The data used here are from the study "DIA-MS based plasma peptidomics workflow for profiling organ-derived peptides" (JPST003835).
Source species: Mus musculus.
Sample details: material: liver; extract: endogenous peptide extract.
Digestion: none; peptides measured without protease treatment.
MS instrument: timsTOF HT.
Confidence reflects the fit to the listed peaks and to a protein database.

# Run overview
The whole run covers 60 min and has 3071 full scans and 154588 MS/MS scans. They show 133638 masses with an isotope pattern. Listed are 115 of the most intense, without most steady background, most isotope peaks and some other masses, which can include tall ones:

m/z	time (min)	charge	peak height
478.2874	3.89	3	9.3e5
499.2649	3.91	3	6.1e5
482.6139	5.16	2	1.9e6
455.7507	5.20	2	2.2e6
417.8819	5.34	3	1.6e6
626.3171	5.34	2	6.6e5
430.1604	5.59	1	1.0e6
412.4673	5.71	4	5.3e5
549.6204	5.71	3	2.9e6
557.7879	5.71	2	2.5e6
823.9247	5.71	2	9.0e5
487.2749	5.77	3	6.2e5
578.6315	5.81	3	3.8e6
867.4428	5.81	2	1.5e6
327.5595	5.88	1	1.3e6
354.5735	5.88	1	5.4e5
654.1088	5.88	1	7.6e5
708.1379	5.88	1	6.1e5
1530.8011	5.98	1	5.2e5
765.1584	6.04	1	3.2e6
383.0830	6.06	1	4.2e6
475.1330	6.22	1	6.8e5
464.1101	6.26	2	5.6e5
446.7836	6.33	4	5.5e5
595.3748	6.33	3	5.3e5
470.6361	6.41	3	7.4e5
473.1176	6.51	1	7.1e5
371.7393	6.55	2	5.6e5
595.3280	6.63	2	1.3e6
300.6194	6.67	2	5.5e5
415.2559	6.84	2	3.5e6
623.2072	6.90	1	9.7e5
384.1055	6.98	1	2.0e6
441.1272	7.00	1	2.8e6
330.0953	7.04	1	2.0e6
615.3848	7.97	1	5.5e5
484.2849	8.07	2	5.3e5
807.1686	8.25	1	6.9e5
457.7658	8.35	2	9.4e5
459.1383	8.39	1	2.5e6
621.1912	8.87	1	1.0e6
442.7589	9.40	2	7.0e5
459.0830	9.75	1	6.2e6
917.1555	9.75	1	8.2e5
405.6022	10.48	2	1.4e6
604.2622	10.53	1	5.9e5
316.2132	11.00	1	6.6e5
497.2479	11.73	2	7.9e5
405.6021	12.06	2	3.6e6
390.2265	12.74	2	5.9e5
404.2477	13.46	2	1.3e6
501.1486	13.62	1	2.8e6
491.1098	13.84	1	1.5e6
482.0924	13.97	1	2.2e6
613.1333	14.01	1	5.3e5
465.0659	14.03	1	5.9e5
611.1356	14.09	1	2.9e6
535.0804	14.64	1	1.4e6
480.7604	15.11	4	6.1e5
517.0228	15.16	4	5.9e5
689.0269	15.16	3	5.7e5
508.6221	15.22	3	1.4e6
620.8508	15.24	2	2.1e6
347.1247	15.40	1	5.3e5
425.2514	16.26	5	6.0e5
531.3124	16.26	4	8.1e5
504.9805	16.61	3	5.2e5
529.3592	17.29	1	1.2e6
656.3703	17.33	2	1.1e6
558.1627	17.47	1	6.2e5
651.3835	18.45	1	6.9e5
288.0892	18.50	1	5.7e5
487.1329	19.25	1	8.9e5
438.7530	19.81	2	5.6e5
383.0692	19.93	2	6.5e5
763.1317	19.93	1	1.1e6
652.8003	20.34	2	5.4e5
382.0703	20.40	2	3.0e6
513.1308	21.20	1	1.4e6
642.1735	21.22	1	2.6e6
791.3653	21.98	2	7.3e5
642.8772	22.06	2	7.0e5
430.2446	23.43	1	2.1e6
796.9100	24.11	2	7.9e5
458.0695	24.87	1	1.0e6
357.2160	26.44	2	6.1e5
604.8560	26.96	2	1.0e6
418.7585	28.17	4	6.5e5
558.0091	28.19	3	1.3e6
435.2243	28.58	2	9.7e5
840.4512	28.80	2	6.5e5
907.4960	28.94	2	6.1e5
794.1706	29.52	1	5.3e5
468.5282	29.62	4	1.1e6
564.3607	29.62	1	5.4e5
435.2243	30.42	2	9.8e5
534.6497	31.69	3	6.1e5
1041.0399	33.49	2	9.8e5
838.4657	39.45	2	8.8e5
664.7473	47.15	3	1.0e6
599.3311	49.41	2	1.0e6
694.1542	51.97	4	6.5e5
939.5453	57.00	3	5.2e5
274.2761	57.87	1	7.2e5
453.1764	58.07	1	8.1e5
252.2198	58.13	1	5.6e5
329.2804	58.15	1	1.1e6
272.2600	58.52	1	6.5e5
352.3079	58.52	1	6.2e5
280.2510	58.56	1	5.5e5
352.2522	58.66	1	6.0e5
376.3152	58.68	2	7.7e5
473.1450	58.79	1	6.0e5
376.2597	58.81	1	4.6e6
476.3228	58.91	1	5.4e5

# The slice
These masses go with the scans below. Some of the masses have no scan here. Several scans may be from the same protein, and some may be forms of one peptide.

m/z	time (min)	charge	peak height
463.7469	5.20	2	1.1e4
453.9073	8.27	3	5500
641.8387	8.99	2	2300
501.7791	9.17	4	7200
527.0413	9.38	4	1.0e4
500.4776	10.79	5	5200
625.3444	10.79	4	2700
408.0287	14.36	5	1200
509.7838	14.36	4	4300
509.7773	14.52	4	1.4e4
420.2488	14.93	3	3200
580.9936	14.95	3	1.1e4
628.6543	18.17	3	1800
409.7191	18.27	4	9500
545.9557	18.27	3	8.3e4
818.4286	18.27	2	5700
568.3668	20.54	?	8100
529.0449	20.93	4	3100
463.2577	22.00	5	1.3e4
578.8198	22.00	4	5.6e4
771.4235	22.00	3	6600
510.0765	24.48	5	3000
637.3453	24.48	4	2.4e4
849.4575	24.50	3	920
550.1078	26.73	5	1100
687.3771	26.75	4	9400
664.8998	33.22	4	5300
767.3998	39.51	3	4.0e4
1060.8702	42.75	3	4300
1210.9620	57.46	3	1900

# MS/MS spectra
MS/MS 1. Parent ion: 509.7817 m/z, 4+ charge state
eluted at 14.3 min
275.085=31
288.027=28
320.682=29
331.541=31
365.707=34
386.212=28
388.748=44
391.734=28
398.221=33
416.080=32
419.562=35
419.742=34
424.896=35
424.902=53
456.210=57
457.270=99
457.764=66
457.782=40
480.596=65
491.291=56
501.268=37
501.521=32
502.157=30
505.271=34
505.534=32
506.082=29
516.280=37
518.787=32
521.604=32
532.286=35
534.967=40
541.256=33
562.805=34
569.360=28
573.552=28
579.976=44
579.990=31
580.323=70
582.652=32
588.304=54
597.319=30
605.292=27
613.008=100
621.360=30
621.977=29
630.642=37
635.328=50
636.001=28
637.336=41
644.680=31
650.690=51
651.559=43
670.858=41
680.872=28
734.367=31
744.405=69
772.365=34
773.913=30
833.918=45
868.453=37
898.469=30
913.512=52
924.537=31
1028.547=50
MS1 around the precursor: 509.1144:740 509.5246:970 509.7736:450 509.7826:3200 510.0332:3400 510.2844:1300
Candidate peptides:
1) AQVHLKSPFDPDNKRVKG | fairly confident, 90%
Protein: Sarcosine dehydrogenase, mitochondrial (Sardh, Q99LB7)
What each peak is: {"y11+++": 424.896, "y8++": 457.270, "p-H2O++++": 505.271, "p-NH3++++": 505.534, "b5-NH3": 532.286, "y15+++": 579.990, "y10++": 588.304, "y16+++": 613.008, "y13++": 744.405, "y8": 913.512, "y9": 1028.547}

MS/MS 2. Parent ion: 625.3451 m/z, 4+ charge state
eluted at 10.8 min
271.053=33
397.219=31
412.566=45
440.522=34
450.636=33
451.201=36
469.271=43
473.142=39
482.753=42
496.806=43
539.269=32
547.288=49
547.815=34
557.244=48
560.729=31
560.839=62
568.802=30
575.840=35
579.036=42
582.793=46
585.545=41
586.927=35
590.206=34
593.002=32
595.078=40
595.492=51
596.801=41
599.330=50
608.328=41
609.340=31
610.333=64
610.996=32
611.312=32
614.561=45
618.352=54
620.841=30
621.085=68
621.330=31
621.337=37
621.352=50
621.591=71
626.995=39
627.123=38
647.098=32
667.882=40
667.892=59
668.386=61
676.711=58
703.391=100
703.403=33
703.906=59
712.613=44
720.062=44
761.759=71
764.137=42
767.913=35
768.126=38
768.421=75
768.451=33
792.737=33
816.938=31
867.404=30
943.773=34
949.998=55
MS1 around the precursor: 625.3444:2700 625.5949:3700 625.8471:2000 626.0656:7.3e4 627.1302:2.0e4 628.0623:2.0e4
Candidate peptides:
1) SQKKKNSYEAVDQAKYSRLVR | fairly confident, 90%
Protein: Mitochondrial genome maintenance exonuclease 1 (Mgme1, Q9CXC3)
What each peak is: {"y10+++": 412.566, "y12+++": 469.271, "y8++": 496.806, "b9++": 547.288, "y9++": 560.839, "y10-H2O++": 609.340, "y10++": 618.352, "p-H2O++++": 620.841, "p-NH3++++": 621.085, "p-NH3++++ M+1": 621.330, "p-NH3++++ M+1": 621.337, "p-NH3++++ M+2": 621.591, "y11++": 667.882, "y11++ M+1": 668.386, "y12++": 703.403, "y19+++": 761.759, "y13++": 767.913, "y16++": 949.998}

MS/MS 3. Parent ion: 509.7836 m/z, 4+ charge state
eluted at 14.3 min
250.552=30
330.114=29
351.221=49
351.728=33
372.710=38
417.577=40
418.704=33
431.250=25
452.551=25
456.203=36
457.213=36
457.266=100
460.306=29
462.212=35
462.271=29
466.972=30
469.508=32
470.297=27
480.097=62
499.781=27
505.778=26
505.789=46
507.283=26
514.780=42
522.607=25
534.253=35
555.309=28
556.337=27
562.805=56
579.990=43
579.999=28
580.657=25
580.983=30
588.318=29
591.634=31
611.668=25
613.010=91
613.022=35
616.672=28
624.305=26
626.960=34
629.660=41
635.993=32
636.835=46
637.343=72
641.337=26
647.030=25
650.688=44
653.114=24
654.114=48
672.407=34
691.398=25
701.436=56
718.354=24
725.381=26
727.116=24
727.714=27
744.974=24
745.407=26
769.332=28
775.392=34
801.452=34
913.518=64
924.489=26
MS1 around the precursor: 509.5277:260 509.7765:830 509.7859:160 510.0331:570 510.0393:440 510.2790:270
Same precursor as scan 1 and at about the same time. Recurring here: scan 1's y8, y8++, y10++, y15+++ and y16+++.
Candidate peptides:
1) AQVHLKSPFDPDNKRVKG | fairly confident, 90%
Protein: Sarcosine dehydrogenase, mitochondrial (Sardh, Q99LB7)
What each peak is: {"y6++": 351.221, "b8++": 431.250, "int(PFDP)": 457.213, "y8++": 457.266, "y9-H2O++": 505.778, "y9++": 514.780, "y15+++": 579.990, "y10++": 588.318, "b16+++": 611.668, "y16+++": 613.010, "y11++": 636.835, "y6": 701.436, "y8": 913.518}

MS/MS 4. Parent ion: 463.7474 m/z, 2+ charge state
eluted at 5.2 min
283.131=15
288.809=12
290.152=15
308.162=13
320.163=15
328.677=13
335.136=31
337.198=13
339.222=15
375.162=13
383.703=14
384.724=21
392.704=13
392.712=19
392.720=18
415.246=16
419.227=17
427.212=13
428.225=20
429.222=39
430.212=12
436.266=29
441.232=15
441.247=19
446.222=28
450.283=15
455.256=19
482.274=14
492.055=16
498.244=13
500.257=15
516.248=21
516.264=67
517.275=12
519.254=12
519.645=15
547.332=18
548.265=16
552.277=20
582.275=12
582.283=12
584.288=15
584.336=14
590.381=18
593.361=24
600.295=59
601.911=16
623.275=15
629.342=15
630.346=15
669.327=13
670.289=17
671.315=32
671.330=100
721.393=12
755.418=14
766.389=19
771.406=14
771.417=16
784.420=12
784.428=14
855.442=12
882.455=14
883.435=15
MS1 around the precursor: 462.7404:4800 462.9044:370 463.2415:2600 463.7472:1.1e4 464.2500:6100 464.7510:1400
Candidate peptides:
1) AALAGGSSRH | fairly confident, 85%
2) anything else | doubtful, 15%
Protein: Transcription factor E2F5 (E2f5, Q61502)
What each peak is: {"y8-H2O++": 383.703, "y8++": 392.704, "y9-H2O++": 419.227, "y9++": 428.225, "b6": 441.247, "y6-H2O": 582.275, "y6": 600.295, "y7": 671.315, "y8-H2O": 766.389, "b9": 771.406, "y8": 784.420, "y9": 855.442}

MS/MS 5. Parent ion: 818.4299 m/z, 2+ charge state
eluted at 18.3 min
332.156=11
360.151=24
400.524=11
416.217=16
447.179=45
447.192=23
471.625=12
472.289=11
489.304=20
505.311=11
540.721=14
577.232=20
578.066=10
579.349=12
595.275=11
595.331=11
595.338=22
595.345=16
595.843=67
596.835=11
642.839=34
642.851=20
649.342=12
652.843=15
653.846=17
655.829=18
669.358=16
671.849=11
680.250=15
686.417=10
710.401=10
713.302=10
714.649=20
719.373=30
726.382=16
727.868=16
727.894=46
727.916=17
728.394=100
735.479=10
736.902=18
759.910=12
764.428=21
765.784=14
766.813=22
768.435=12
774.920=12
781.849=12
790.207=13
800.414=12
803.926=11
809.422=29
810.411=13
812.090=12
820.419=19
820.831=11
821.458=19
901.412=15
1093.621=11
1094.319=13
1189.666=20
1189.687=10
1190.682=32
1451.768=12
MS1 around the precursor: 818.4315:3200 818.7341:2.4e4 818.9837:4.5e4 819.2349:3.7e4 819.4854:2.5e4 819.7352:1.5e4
Candidate peptides:
1) SPFDPDNKRVKGIY | confident, 99%
Protein: Sarcosine dehydrogenase, mitochondrial (Sardh, Q99LB7)
What each peak is: {"b3": 332.156, "b4": 447.192, "y8++": 489.304, "y5": 579.349, "y10++": 595.338, "b11++": 642.839, "y11++": 652.843, "b13-NH3++": 719.373, "y12++": 726.382, "b13++": 727.894, "y13++": 774.920, "p-H2O++": 809.422, "b8": 901.412, "y10": 1189.666, "y12": 1451.768}

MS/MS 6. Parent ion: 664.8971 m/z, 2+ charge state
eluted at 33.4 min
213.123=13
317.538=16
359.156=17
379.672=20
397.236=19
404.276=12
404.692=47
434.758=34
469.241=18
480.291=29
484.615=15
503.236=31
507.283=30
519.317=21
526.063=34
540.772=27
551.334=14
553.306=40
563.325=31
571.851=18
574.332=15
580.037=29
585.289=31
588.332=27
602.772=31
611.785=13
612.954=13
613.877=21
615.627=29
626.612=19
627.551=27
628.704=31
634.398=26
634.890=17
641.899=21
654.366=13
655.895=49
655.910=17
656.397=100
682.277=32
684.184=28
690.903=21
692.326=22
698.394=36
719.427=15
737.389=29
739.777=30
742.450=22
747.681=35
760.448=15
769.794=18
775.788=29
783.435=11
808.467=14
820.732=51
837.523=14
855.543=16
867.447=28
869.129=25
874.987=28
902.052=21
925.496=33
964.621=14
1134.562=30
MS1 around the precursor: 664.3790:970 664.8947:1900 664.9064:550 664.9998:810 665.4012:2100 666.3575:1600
Candidate peptides: unidentified

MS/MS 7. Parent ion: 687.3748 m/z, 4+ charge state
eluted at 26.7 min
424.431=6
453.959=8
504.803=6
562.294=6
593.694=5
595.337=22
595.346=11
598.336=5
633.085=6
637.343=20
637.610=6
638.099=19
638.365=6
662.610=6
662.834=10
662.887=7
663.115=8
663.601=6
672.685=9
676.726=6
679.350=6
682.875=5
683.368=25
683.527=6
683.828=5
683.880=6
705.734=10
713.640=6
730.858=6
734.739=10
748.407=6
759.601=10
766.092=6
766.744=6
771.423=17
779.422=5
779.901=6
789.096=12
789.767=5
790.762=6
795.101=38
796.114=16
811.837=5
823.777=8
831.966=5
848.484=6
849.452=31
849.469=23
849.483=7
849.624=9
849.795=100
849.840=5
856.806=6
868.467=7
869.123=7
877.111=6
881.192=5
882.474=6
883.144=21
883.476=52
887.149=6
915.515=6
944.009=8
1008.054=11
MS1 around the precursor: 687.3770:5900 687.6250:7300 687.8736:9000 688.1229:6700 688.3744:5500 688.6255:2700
Candidate peptides:
1) VTYAAQVHLKSPFDPDNKRVKGIY | fairly confident, 90%
Protein: Sarcosine dehydrogenase, mitochondrial (Sardh, Q99LB7)
What each peak is: {"y10++": 595.337, "y22++++": 637.343, "p-H2O++++": 682.875, "y20+++": 771.423, "y21+++": 795.101, "y22+++": 849.452, "y15++": 882.474, "y23+++": 883.144, "y23+++ M+1": 883.476}

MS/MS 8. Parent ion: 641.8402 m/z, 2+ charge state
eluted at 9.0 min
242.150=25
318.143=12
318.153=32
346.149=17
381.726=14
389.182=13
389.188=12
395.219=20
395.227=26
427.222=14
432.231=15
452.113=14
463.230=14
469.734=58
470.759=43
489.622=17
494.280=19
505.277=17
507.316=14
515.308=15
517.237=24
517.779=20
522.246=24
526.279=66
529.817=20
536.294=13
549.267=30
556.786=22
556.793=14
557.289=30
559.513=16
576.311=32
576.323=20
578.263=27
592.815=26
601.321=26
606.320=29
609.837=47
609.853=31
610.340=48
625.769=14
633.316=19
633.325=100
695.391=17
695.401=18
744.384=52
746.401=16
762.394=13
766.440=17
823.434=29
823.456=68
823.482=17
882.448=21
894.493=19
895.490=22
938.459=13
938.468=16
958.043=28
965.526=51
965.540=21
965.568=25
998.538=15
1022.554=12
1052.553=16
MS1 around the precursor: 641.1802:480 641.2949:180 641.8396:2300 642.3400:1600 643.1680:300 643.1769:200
Candidate peptides:
1) AVM(ox)AAGARHGLVN | confident, 99%
Protein: Sarcosine dehydrogenase, mitochondrial (Sardh, Q99LB7)
What each peak is: {"b3": 318.153, "b4": 389.188, "b10++": 469.734, "b6": 517.237, "b11++": 526.279, "y11++": 556.786, "y12++": 606.320, "p-CH4SO++": 609.837, "p-CH4SO++ M+1": 610.340, "p-NH3++": 633.325, "y6": 695.391, "b8": 744.384, "y7": 766.440, "y8": 823.456, "y9": 894.493, "b10": 938.459, "y10": 965.526}

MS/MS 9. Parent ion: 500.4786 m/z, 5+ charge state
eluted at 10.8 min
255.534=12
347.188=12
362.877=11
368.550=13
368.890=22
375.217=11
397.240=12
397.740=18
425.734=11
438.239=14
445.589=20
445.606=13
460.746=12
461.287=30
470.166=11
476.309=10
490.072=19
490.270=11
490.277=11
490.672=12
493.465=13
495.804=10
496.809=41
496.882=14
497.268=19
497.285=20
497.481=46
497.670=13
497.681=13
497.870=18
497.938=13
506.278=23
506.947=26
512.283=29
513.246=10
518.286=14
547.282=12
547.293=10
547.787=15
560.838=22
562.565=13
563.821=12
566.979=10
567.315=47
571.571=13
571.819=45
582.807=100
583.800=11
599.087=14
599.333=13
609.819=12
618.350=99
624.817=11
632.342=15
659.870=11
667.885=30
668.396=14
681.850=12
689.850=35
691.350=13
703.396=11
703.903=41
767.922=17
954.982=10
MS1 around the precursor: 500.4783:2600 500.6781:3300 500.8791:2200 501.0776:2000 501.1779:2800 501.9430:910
Same neutral mass as scan 2, in a different charge state and at about the same time. Recurring here: that scan's b9++, y8++, y9++, y10++, y11++, y12++ and y13++.
Candidate peptides:
1) SQKKKNSYEAVDQAKYSRLVR | fairly confident, 90%
Protein: Mitochondrial genome maintenance exonuclease 1 (Mgme1, Q9CXC3)
What each peak is: {"y6++": 397.240, "y11+++": 445.589, "y7++": 461.287, "y8++": 496.809, "p-H2O^5": 496.882, "y13+++": 512.283, "b9++": 547.282, "b9++ M+1": 547.787, "y9++": 560.838, "b10++": 582.807, "y10++": 618.350, "b11++": 632.342, "y11++": 667.885, "b12++": 689.850, "y12++": 703.396, "y13++": 767.922}

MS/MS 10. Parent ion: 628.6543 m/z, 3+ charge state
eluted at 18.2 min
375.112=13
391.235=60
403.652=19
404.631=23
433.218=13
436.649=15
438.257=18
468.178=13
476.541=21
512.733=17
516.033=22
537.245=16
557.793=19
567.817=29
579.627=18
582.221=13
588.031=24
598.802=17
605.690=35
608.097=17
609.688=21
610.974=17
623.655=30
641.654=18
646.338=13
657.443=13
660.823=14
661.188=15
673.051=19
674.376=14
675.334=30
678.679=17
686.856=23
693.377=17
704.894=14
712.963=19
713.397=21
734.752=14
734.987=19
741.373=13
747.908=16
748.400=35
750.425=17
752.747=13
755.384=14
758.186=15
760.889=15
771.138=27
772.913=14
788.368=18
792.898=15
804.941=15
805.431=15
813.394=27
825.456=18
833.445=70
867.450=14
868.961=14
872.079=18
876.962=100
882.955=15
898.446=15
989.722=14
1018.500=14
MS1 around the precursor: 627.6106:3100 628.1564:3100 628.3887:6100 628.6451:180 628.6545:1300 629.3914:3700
Candidate peptides:
1) MSGNSLPRGSSSGFKPFK | fairly confident, 90%
Protein: SAFB-like transcription modulator (Sltm, Q8CH25)
What each peak is: {"y3": 391.235, "y14++": 747.908, "y15++": 804.941, "y16++": 833.445, "y17++": 876.962}

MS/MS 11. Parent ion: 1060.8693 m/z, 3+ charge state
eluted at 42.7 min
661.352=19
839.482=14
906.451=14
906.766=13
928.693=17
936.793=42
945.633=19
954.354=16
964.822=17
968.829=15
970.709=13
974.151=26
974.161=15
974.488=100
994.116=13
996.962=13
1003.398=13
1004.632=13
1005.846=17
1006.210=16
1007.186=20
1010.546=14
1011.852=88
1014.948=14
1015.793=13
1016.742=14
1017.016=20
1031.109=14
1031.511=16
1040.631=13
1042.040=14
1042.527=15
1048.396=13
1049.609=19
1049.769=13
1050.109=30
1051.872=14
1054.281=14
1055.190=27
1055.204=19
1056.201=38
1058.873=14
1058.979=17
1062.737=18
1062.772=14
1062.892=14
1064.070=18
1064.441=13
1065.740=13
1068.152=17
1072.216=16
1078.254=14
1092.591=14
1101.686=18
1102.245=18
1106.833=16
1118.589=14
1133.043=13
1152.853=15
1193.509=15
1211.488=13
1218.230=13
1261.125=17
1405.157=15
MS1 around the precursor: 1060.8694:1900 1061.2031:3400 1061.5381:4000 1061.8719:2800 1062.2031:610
Candidate peptides: not identified

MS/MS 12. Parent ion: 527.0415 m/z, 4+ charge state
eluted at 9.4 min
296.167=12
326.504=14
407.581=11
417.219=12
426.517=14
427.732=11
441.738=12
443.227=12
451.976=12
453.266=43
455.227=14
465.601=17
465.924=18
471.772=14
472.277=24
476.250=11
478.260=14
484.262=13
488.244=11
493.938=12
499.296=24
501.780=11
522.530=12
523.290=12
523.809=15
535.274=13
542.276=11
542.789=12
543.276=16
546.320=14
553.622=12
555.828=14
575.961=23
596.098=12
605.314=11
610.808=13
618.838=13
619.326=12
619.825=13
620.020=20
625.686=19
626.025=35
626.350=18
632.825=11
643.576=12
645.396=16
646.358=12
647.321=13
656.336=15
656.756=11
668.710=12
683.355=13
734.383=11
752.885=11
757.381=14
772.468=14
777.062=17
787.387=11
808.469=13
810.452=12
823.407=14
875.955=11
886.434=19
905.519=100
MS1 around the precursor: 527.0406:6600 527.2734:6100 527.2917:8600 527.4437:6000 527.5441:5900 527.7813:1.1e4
Candidate peptides:
1) TEARPTTEKSVPYQRTLK | confident, 99%
Protein: Sarcosine dehydrogenase, mitochondrial (Sardh, Q99LB7)
What each peak is: {"y7++": 453.266, "int(QRTL)": 499.296, "y17++++": 501.780, "p-H2O++++": 522.530, "b10-H2O++": 542.276, "y9++": 546.320, "y16+++": 625.686, "y16+++ M+1": 626.025, "y5": 645.396, "b6": 656.336, "y17+++": 668.710, "b7": 757.381, "y6": 808.469, "b8": 886.434, "y7": 905.519}

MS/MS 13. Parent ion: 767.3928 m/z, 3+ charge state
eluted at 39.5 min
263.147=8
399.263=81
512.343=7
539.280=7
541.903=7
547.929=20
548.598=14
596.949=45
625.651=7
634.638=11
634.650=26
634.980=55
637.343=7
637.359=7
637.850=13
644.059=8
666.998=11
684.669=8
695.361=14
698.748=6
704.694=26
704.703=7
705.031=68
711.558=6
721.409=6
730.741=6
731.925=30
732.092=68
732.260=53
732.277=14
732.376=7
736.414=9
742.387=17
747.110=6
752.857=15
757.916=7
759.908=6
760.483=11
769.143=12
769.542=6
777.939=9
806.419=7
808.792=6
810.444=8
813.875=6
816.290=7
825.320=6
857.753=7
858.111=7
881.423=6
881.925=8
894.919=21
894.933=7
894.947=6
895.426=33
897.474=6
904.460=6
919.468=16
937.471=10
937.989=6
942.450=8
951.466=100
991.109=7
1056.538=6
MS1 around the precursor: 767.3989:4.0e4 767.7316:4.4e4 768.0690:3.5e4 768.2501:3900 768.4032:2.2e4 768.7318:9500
Candidate peptides: none found

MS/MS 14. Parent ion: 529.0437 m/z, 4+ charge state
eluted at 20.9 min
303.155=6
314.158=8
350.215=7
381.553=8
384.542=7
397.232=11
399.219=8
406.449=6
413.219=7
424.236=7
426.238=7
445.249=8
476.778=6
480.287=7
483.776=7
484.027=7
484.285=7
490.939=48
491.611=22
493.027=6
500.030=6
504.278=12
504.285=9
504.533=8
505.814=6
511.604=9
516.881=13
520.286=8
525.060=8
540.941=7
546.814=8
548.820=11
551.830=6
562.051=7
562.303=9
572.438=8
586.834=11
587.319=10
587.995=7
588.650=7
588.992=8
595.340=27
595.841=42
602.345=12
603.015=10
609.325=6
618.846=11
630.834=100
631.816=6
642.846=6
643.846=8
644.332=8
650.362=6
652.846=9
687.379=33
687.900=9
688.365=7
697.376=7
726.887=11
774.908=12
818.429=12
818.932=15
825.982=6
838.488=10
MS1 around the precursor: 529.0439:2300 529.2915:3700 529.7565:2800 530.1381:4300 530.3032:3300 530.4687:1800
Against scan 5, the neutral mass is about 477.30 Da heavier. Recurring here: that scan's y10++, y11++ and y13++.
Candidate peptides:
1) VHLKSPFDPDNKRVKGIY | fairly confident, 90%
Protein: Sarcosine dehydrogenase, mitochondrial (Sardh, Q99LB7)
What each peak is: {"b3": 350.215, "y10+++": 397.232, "y4": 480.287, "y17++++": 504.278, "y17++++ M+1": 504.533, "y9++": 546.814, "y10-NH3++": 586.834, "b15+++": 587.995, "y15+++": 588.650, "y10++": 595.340, "y11-H2O++": 643.846, "y11-NH3++": 644.332, "y11++": 652.846, "y13++": 774.908, "y14++": 818.429, "y14++ M+1": 818.932}

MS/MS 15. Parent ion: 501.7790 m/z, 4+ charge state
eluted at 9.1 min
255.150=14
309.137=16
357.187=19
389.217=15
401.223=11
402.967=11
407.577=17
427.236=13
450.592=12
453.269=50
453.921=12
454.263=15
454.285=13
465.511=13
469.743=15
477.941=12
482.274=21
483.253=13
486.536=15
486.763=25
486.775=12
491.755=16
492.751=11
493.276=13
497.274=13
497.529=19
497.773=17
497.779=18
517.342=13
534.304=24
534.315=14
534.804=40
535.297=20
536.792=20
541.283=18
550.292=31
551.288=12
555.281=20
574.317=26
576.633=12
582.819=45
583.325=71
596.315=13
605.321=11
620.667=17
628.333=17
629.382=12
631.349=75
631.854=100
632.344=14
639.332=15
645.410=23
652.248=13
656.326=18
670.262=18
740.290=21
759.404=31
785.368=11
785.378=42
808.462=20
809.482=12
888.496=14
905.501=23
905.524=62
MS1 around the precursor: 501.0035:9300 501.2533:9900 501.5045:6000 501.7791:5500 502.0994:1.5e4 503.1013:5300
Relative to scan 12, the neutral mass is about 101.05 Da lighter. Recurring here: scan 12's y5, y6, y7 and y7++. Shifted by that mass: that scan's b6 to 555.281 (b5 here), b7 to 656.326 (b6 here), b8 to 785.378 (b7 here).
Candidate peptides:
1) EARPTTEKSVPYQRTLK | confident, 99%
Protein: Sarcosine dehydrogenase, mitochondrial (Sardh, Q99LB7)
What each peak is: {"b3": 357.187, "y7++": 453.269, "b9-H2O++": 491.755, "p-H2O++++": 497.274, "p-NH3++++": 497.529, "p-NH3++++ M+1": 497.779, "y4": 517.342, "b10-H2O++": 541.283, "b10++": 550.292, "b5": 555.281, "y5": 645.410, "b6": 656.326, "b7": 785.378, "y6": 808.462, "y7-NH3": 888.496, "y7": 905.524}

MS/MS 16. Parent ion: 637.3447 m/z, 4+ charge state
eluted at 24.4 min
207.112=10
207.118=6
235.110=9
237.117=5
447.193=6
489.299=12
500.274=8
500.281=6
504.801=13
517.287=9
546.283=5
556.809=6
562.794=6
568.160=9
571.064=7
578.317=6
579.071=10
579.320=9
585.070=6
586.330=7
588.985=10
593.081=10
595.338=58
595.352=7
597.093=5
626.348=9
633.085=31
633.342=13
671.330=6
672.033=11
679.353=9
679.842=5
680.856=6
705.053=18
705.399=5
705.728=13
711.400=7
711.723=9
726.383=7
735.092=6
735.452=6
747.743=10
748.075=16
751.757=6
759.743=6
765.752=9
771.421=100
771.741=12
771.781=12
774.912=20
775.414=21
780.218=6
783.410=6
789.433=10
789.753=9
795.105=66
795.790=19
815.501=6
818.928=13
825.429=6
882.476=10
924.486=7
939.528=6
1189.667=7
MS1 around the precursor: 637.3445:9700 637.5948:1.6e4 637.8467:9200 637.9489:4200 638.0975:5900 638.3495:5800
Compared with scan 7, the neutral mass is about 200.12 Da lighter. Shared peaks include that scan's y10++, y15++, y20+++ and y21+++.
Candidate peptides:
1) YAAQVHLKSPFDPDNKRVKGIY | confident, 99%
Protein: Sarcosine dehydrogenase, mitochondrial (Sardh, Q99LB7)
What each peak is: {"a2": 207.112, "b2": 235.110, "y8++": 489.299, "y10-H2O++": 586.330, "y10++": 595.338, "y16+++": 626.348, "p-NH3++++": 633.085, "p-NH3++++ M+1": 633.342, "y17+++": 672.033, "b12++": 679.353, "y18+++": 705.053, "y12++": 726.383, "y6": 735.452, "y19+++": 747.743, "y19+++ M+1": 748.075, "y20+++": 771.421, "y13++": 774.912, "y13++ M+1": 775.414, "b7": 783.410, "y21+++": 795.105, "y15++": 882.476, "y10": 1189.667}

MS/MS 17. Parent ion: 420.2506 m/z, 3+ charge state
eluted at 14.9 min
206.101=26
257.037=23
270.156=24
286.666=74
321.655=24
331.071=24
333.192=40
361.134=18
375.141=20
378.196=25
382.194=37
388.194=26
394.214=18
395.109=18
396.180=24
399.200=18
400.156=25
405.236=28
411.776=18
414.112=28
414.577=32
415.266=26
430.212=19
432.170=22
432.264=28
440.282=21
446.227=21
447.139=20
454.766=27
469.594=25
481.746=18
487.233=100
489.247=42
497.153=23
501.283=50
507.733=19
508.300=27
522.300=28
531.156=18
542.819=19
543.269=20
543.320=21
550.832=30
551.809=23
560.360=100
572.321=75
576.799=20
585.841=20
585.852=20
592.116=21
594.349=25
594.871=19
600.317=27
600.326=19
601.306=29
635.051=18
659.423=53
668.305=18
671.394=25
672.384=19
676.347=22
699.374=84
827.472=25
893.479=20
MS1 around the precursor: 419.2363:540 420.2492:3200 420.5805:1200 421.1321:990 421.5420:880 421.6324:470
Candidate peptides:
1) ASRDGIVKVWK | confident, 99%
Protein: Phosphoinositide 3-kinase regulatory subunit 4 (Pik3r4, Q8VD65)
What each peak is: {"y2": 333.192, "b8-H2O++": 405.236, "p-NH3+++": 414.577, "y7++": 415.266, "b4": 430.212, "y3": 432.264, "b9-H2O++": 454.766, "b5": 487.233, "y4-NH3": 543.320, "y9++": 550.832, "y4": 560.360, "y10-NH3++": 585.841, "y10++": 594.349, "b6": 600.317, "y5": 659.423, "b7": 699.374, "b8": 827.472}

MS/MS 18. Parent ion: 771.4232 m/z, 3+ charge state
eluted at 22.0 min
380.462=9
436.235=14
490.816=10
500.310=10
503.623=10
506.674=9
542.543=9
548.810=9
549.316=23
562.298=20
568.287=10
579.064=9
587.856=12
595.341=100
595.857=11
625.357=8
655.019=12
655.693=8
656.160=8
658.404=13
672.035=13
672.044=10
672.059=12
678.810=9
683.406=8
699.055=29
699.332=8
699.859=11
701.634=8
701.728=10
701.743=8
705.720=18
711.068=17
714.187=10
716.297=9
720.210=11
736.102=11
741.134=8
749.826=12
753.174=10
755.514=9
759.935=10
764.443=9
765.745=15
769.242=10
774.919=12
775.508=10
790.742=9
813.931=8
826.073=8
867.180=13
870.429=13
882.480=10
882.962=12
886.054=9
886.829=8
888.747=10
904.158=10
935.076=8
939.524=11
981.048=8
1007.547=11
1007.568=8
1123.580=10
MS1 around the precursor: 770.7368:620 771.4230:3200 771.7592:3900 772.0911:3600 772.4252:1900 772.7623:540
Compared with scan 14, this peptide measures about 199.10 Da heavier. Shared peaks include that scan's y10++ and y13++. Shifted by that mass: that scan's b3 to 549.316 (b5 here).
Candidate peptides:
1) AQVHLKSPFDPDNKRVKGIY | fairly confident, 90%
Protein: Sarcosine dehydrogenase, mitochondrial (Sardh, Q99LB7)
What each peak is: {"b4": 436.235, "b5": 549.316, "b10++": 562.298, "y10++": 595.341, "y17+++": 672.035, "b7": 764.443, "p-NH3+++": 765.745, "y13++": 774.919, "y15++": 882.480, "b17++": 981.048, "y17++": 1007.547, "b10": 1123.580}

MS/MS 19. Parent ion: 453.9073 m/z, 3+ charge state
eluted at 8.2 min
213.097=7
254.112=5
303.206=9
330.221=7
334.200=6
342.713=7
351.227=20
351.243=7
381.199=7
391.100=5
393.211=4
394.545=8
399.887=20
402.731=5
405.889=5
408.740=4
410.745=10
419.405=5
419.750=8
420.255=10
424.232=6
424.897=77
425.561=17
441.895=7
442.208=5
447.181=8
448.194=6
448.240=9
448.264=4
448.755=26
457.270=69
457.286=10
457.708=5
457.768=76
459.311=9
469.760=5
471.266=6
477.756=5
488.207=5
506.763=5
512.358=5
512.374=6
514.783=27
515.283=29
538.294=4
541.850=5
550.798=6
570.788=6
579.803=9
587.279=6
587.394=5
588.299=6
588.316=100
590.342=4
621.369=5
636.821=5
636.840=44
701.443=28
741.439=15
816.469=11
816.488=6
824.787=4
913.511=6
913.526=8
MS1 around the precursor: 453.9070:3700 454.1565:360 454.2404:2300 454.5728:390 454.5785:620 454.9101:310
Against scan 5, the neutral mass is about 276.15 Da lighter. The peaks in common include that scan's b4. Shifted by that mass, divided by the ion's charge: scan 5's y5 to 303.206 (y3 here), y8++ to 351.227 (y6++ here), y10 to 913.526 (y8 here), y10++ to 457.270 (y8++ here), y11++ to 514.783 (y9++ here).
Candidate peptides:
1) SPFDPDNKRVKG | confident, 99%
Protein: Sarcosine dehydrogenase, mitochondrial (Sardh, Q99LB7)
What each peak is: {"y3": 303.206, "y6-NH3++": 342.713, "y6++": 351.227, "y7++": 408.740, "y11+++": 424.897, "b8-H2O++": 442.208, "b4": 447.181, "p-NH3+++": 448.240, "y8-H2O++": 448.264, "y8-NH3++": 448.755, "y8++": 457.270, "y8++ M+1": 457.768, "y4": 459.311, "int(KRVK)": 512.374, "y9++": 514.783, "y9++ M+1": 515.283, "y10-NH3++": 579.803, "y5": 587.394, "y10++": 588.316, "y11++": 636.840, "y6": 701.443, "y7": 816.469, "y8": 913.526}

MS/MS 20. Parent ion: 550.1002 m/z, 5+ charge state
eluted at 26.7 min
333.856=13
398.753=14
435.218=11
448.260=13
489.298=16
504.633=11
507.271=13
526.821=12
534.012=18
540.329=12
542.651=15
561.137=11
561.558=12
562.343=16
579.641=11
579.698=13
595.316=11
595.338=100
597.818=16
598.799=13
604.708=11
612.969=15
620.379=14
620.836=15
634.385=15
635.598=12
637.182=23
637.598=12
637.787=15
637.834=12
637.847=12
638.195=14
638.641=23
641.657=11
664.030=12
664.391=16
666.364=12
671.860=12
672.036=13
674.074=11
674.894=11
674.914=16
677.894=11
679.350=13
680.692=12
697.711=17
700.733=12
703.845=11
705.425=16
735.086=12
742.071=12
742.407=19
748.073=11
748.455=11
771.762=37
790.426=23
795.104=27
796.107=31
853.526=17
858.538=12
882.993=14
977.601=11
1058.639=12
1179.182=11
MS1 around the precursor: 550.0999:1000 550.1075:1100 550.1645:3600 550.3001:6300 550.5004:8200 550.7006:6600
Compared with scan 16, the neutral mass is about 200.11 Da heavier. The peaks in common include that scan's y8++, y10++, y17+++ and y21+++. Shifted by that mass: that scan's b2 to 435.218 (b4 here).
Candidate peptides:
1) VTYAAQVHLKSPFDPDNKRVKGIY | tentative, 60%
2) anything else | tentative, 40%
Protein: Sarcosine dehydrogenase, mitochondrial (Sardh, Q99LB7), if the peptide is right
What each peak is: {"b4": 435.218, "y8++": 489.298, "y10++": 595.338, "y17+++": 672.036, "y21+++": 795.104, "y8": 977.601}

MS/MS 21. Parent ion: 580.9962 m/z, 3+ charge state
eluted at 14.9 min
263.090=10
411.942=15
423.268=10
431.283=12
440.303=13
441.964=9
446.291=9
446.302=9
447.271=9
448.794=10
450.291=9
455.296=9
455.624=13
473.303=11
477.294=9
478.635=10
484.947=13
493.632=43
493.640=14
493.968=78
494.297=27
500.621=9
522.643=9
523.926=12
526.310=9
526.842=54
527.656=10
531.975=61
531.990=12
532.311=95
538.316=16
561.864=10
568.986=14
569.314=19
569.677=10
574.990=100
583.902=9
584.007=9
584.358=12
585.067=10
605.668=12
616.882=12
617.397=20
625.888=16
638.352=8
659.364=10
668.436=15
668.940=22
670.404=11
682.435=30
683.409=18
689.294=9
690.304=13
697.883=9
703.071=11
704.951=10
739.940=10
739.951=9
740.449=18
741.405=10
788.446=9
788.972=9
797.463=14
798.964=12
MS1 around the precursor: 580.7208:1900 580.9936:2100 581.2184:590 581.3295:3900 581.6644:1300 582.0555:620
Candidate peptides:
1) QIRRGVTIKPTIDDE | fairly confident, 90%
Protein: Eukaryotic translation initiation factor 2 subunit 3, Y-linked (Eif2s3y, Q9Z0N2)
What each peak is: {"y2": 263.090, "b9++": 526.842, "p-H2O+++": 574.990, "b11-H2O++": 616.882, "b11++": 625.888, "b12++": 682.435, "y6": 689.294, "b13++": 739.940, "y13-H2O++": 741.405, "b14-H2O++": 788.446, "b14++": 797.463}

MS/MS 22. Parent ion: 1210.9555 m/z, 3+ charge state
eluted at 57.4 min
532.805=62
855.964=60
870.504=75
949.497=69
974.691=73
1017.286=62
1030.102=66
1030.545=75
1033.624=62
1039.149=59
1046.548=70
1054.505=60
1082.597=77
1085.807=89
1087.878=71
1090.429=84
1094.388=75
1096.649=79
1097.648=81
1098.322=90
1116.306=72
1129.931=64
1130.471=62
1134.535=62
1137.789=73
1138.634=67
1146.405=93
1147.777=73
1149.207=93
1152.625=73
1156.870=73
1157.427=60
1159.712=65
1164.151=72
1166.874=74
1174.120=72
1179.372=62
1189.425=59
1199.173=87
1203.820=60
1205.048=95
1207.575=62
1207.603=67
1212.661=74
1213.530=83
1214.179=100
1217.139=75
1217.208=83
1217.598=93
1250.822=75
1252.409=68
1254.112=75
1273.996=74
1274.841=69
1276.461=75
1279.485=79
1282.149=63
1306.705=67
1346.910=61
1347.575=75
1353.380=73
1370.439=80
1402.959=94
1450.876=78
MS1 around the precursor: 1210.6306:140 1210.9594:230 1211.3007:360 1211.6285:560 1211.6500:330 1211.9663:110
Candidate peptides: unidentified

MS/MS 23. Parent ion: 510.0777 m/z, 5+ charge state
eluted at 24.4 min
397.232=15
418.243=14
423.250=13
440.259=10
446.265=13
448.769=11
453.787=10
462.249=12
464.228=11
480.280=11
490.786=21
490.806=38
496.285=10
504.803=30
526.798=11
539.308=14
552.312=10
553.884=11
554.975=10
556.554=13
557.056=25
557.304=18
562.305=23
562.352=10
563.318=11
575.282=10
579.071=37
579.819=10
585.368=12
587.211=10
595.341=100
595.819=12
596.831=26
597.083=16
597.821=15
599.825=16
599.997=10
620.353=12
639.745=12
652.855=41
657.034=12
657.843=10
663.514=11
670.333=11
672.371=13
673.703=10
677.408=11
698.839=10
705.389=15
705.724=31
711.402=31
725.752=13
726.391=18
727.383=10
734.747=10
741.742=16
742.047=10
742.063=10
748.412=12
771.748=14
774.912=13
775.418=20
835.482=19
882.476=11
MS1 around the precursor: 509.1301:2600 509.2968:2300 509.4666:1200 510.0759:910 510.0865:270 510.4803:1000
Same neutral mass as scan 16, at another charge and at about the same time. Shared peaks include that scan's y10++, y12++, y13++ and y15++.
Candidate peptides:
1) YAAQVHLKSPFDPDNKRVKGIY | fairly confident, 90%
Protein: Sarcosine dehydrogenase, mitochondrial (Sardh, Q99LB7)
What each peak is: {"y10+++": 397.232, "y4": 480.280, "y10++": 595.341, "y11++": 652.855, "b6": 670.333, "y12++": 726.391, "y13++": 774.912, "y13++ M+1": 775.418, "y15++": 882.476}

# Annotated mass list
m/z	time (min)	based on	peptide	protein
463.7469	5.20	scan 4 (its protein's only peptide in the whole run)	AALAGGSSRH	E2f5 (rests on one peptide)
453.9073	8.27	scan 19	SPFDPDNKRVKG	Sardh
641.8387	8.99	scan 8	AVM(ox)AAGARHGLVN	Sardh
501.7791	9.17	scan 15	EARPTTEKSVPYQRTLK	Sardh
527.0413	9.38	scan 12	TEARPTTEKSVPYQRTLK	Sardh
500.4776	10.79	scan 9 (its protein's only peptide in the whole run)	SQKKKNSYEAVDQAKYSRLVR	Mgme1 (rests on one peptide)
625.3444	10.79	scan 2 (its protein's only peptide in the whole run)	SQKKKNSYEAVDQAKYSRLVR	Mgme1 (rests on one peptide)
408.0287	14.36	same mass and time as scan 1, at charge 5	AQVHLKSPFDPDNKRVKG	Sardh
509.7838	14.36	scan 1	AQVHLKSPFDPDNKRVKG	Sardh
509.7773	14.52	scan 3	AQVHLKSPFDPDNKRVKG	Sardh
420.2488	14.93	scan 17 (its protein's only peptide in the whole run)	ASRDGIVKVWK	Pik3r4 (rests on one peptide)
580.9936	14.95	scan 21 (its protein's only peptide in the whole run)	QIRRGVTIKPTIDDE	Eif2s3y (rests on one peptide)
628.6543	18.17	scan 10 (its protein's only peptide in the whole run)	MSGNSLPRGSSSGFKPFK	Sltm (rests on one peptide)
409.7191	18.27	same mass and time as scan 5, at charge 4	SPFDPDNKRVKGIY	Sardh
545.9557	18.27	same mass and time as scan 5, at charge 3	SPFDPDNKRVKGIY	Sardh
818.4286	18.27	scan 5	SPFDPDNKRVKGIY	Sardh
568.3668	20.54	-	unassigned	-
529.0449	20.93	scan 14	VHLKSPFDPDNKRVKGIY	Sardh
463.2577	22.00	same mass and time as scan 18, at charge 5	AQVHLKSPFDPDNKRVKGIY	Sardh
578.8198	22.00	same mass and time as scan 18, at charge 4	AQVHLKSPFDPDNKRVKGIY	Sardh
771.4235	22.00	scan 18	AQVHLKSPFDPDNKRVKGIY	Sardh
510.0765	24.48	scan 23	YAAQVHLKSPFDPDNKRVKGIY	Sardh
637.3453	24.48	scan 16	YAAQVHLKSPFDPDNKRVKGIY	Sardh
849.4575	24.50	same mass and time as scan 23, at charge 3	YAAQVHLKSPFDPDNKRVKGIY	Sardh
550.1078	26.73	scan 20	VTYAAQVHLKSPFDPDNKRVKGIY (uncertain)	Sardh, if the peptide is right
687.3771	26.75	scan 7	VTYAAQVHLKSPFDPDNKRVKGIY	Sardh
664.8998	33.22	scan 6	unassigned	-
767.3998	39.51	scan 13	unassigned	-
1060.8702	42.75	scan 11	unassigned	-
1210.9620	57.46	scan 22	unassigned	-

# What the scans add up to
- Scans 1, 3, 5, 7, 8, 12, 14, 15, 16, 18, 19 and 23: 10 peptides of Sarcosine dehydrogenase, mitochondrial (Sardh, Q99LB7). These scans cover residues 30-47, 751-763 and 896-919 of its 919 residues. Scan 20 may belong here too.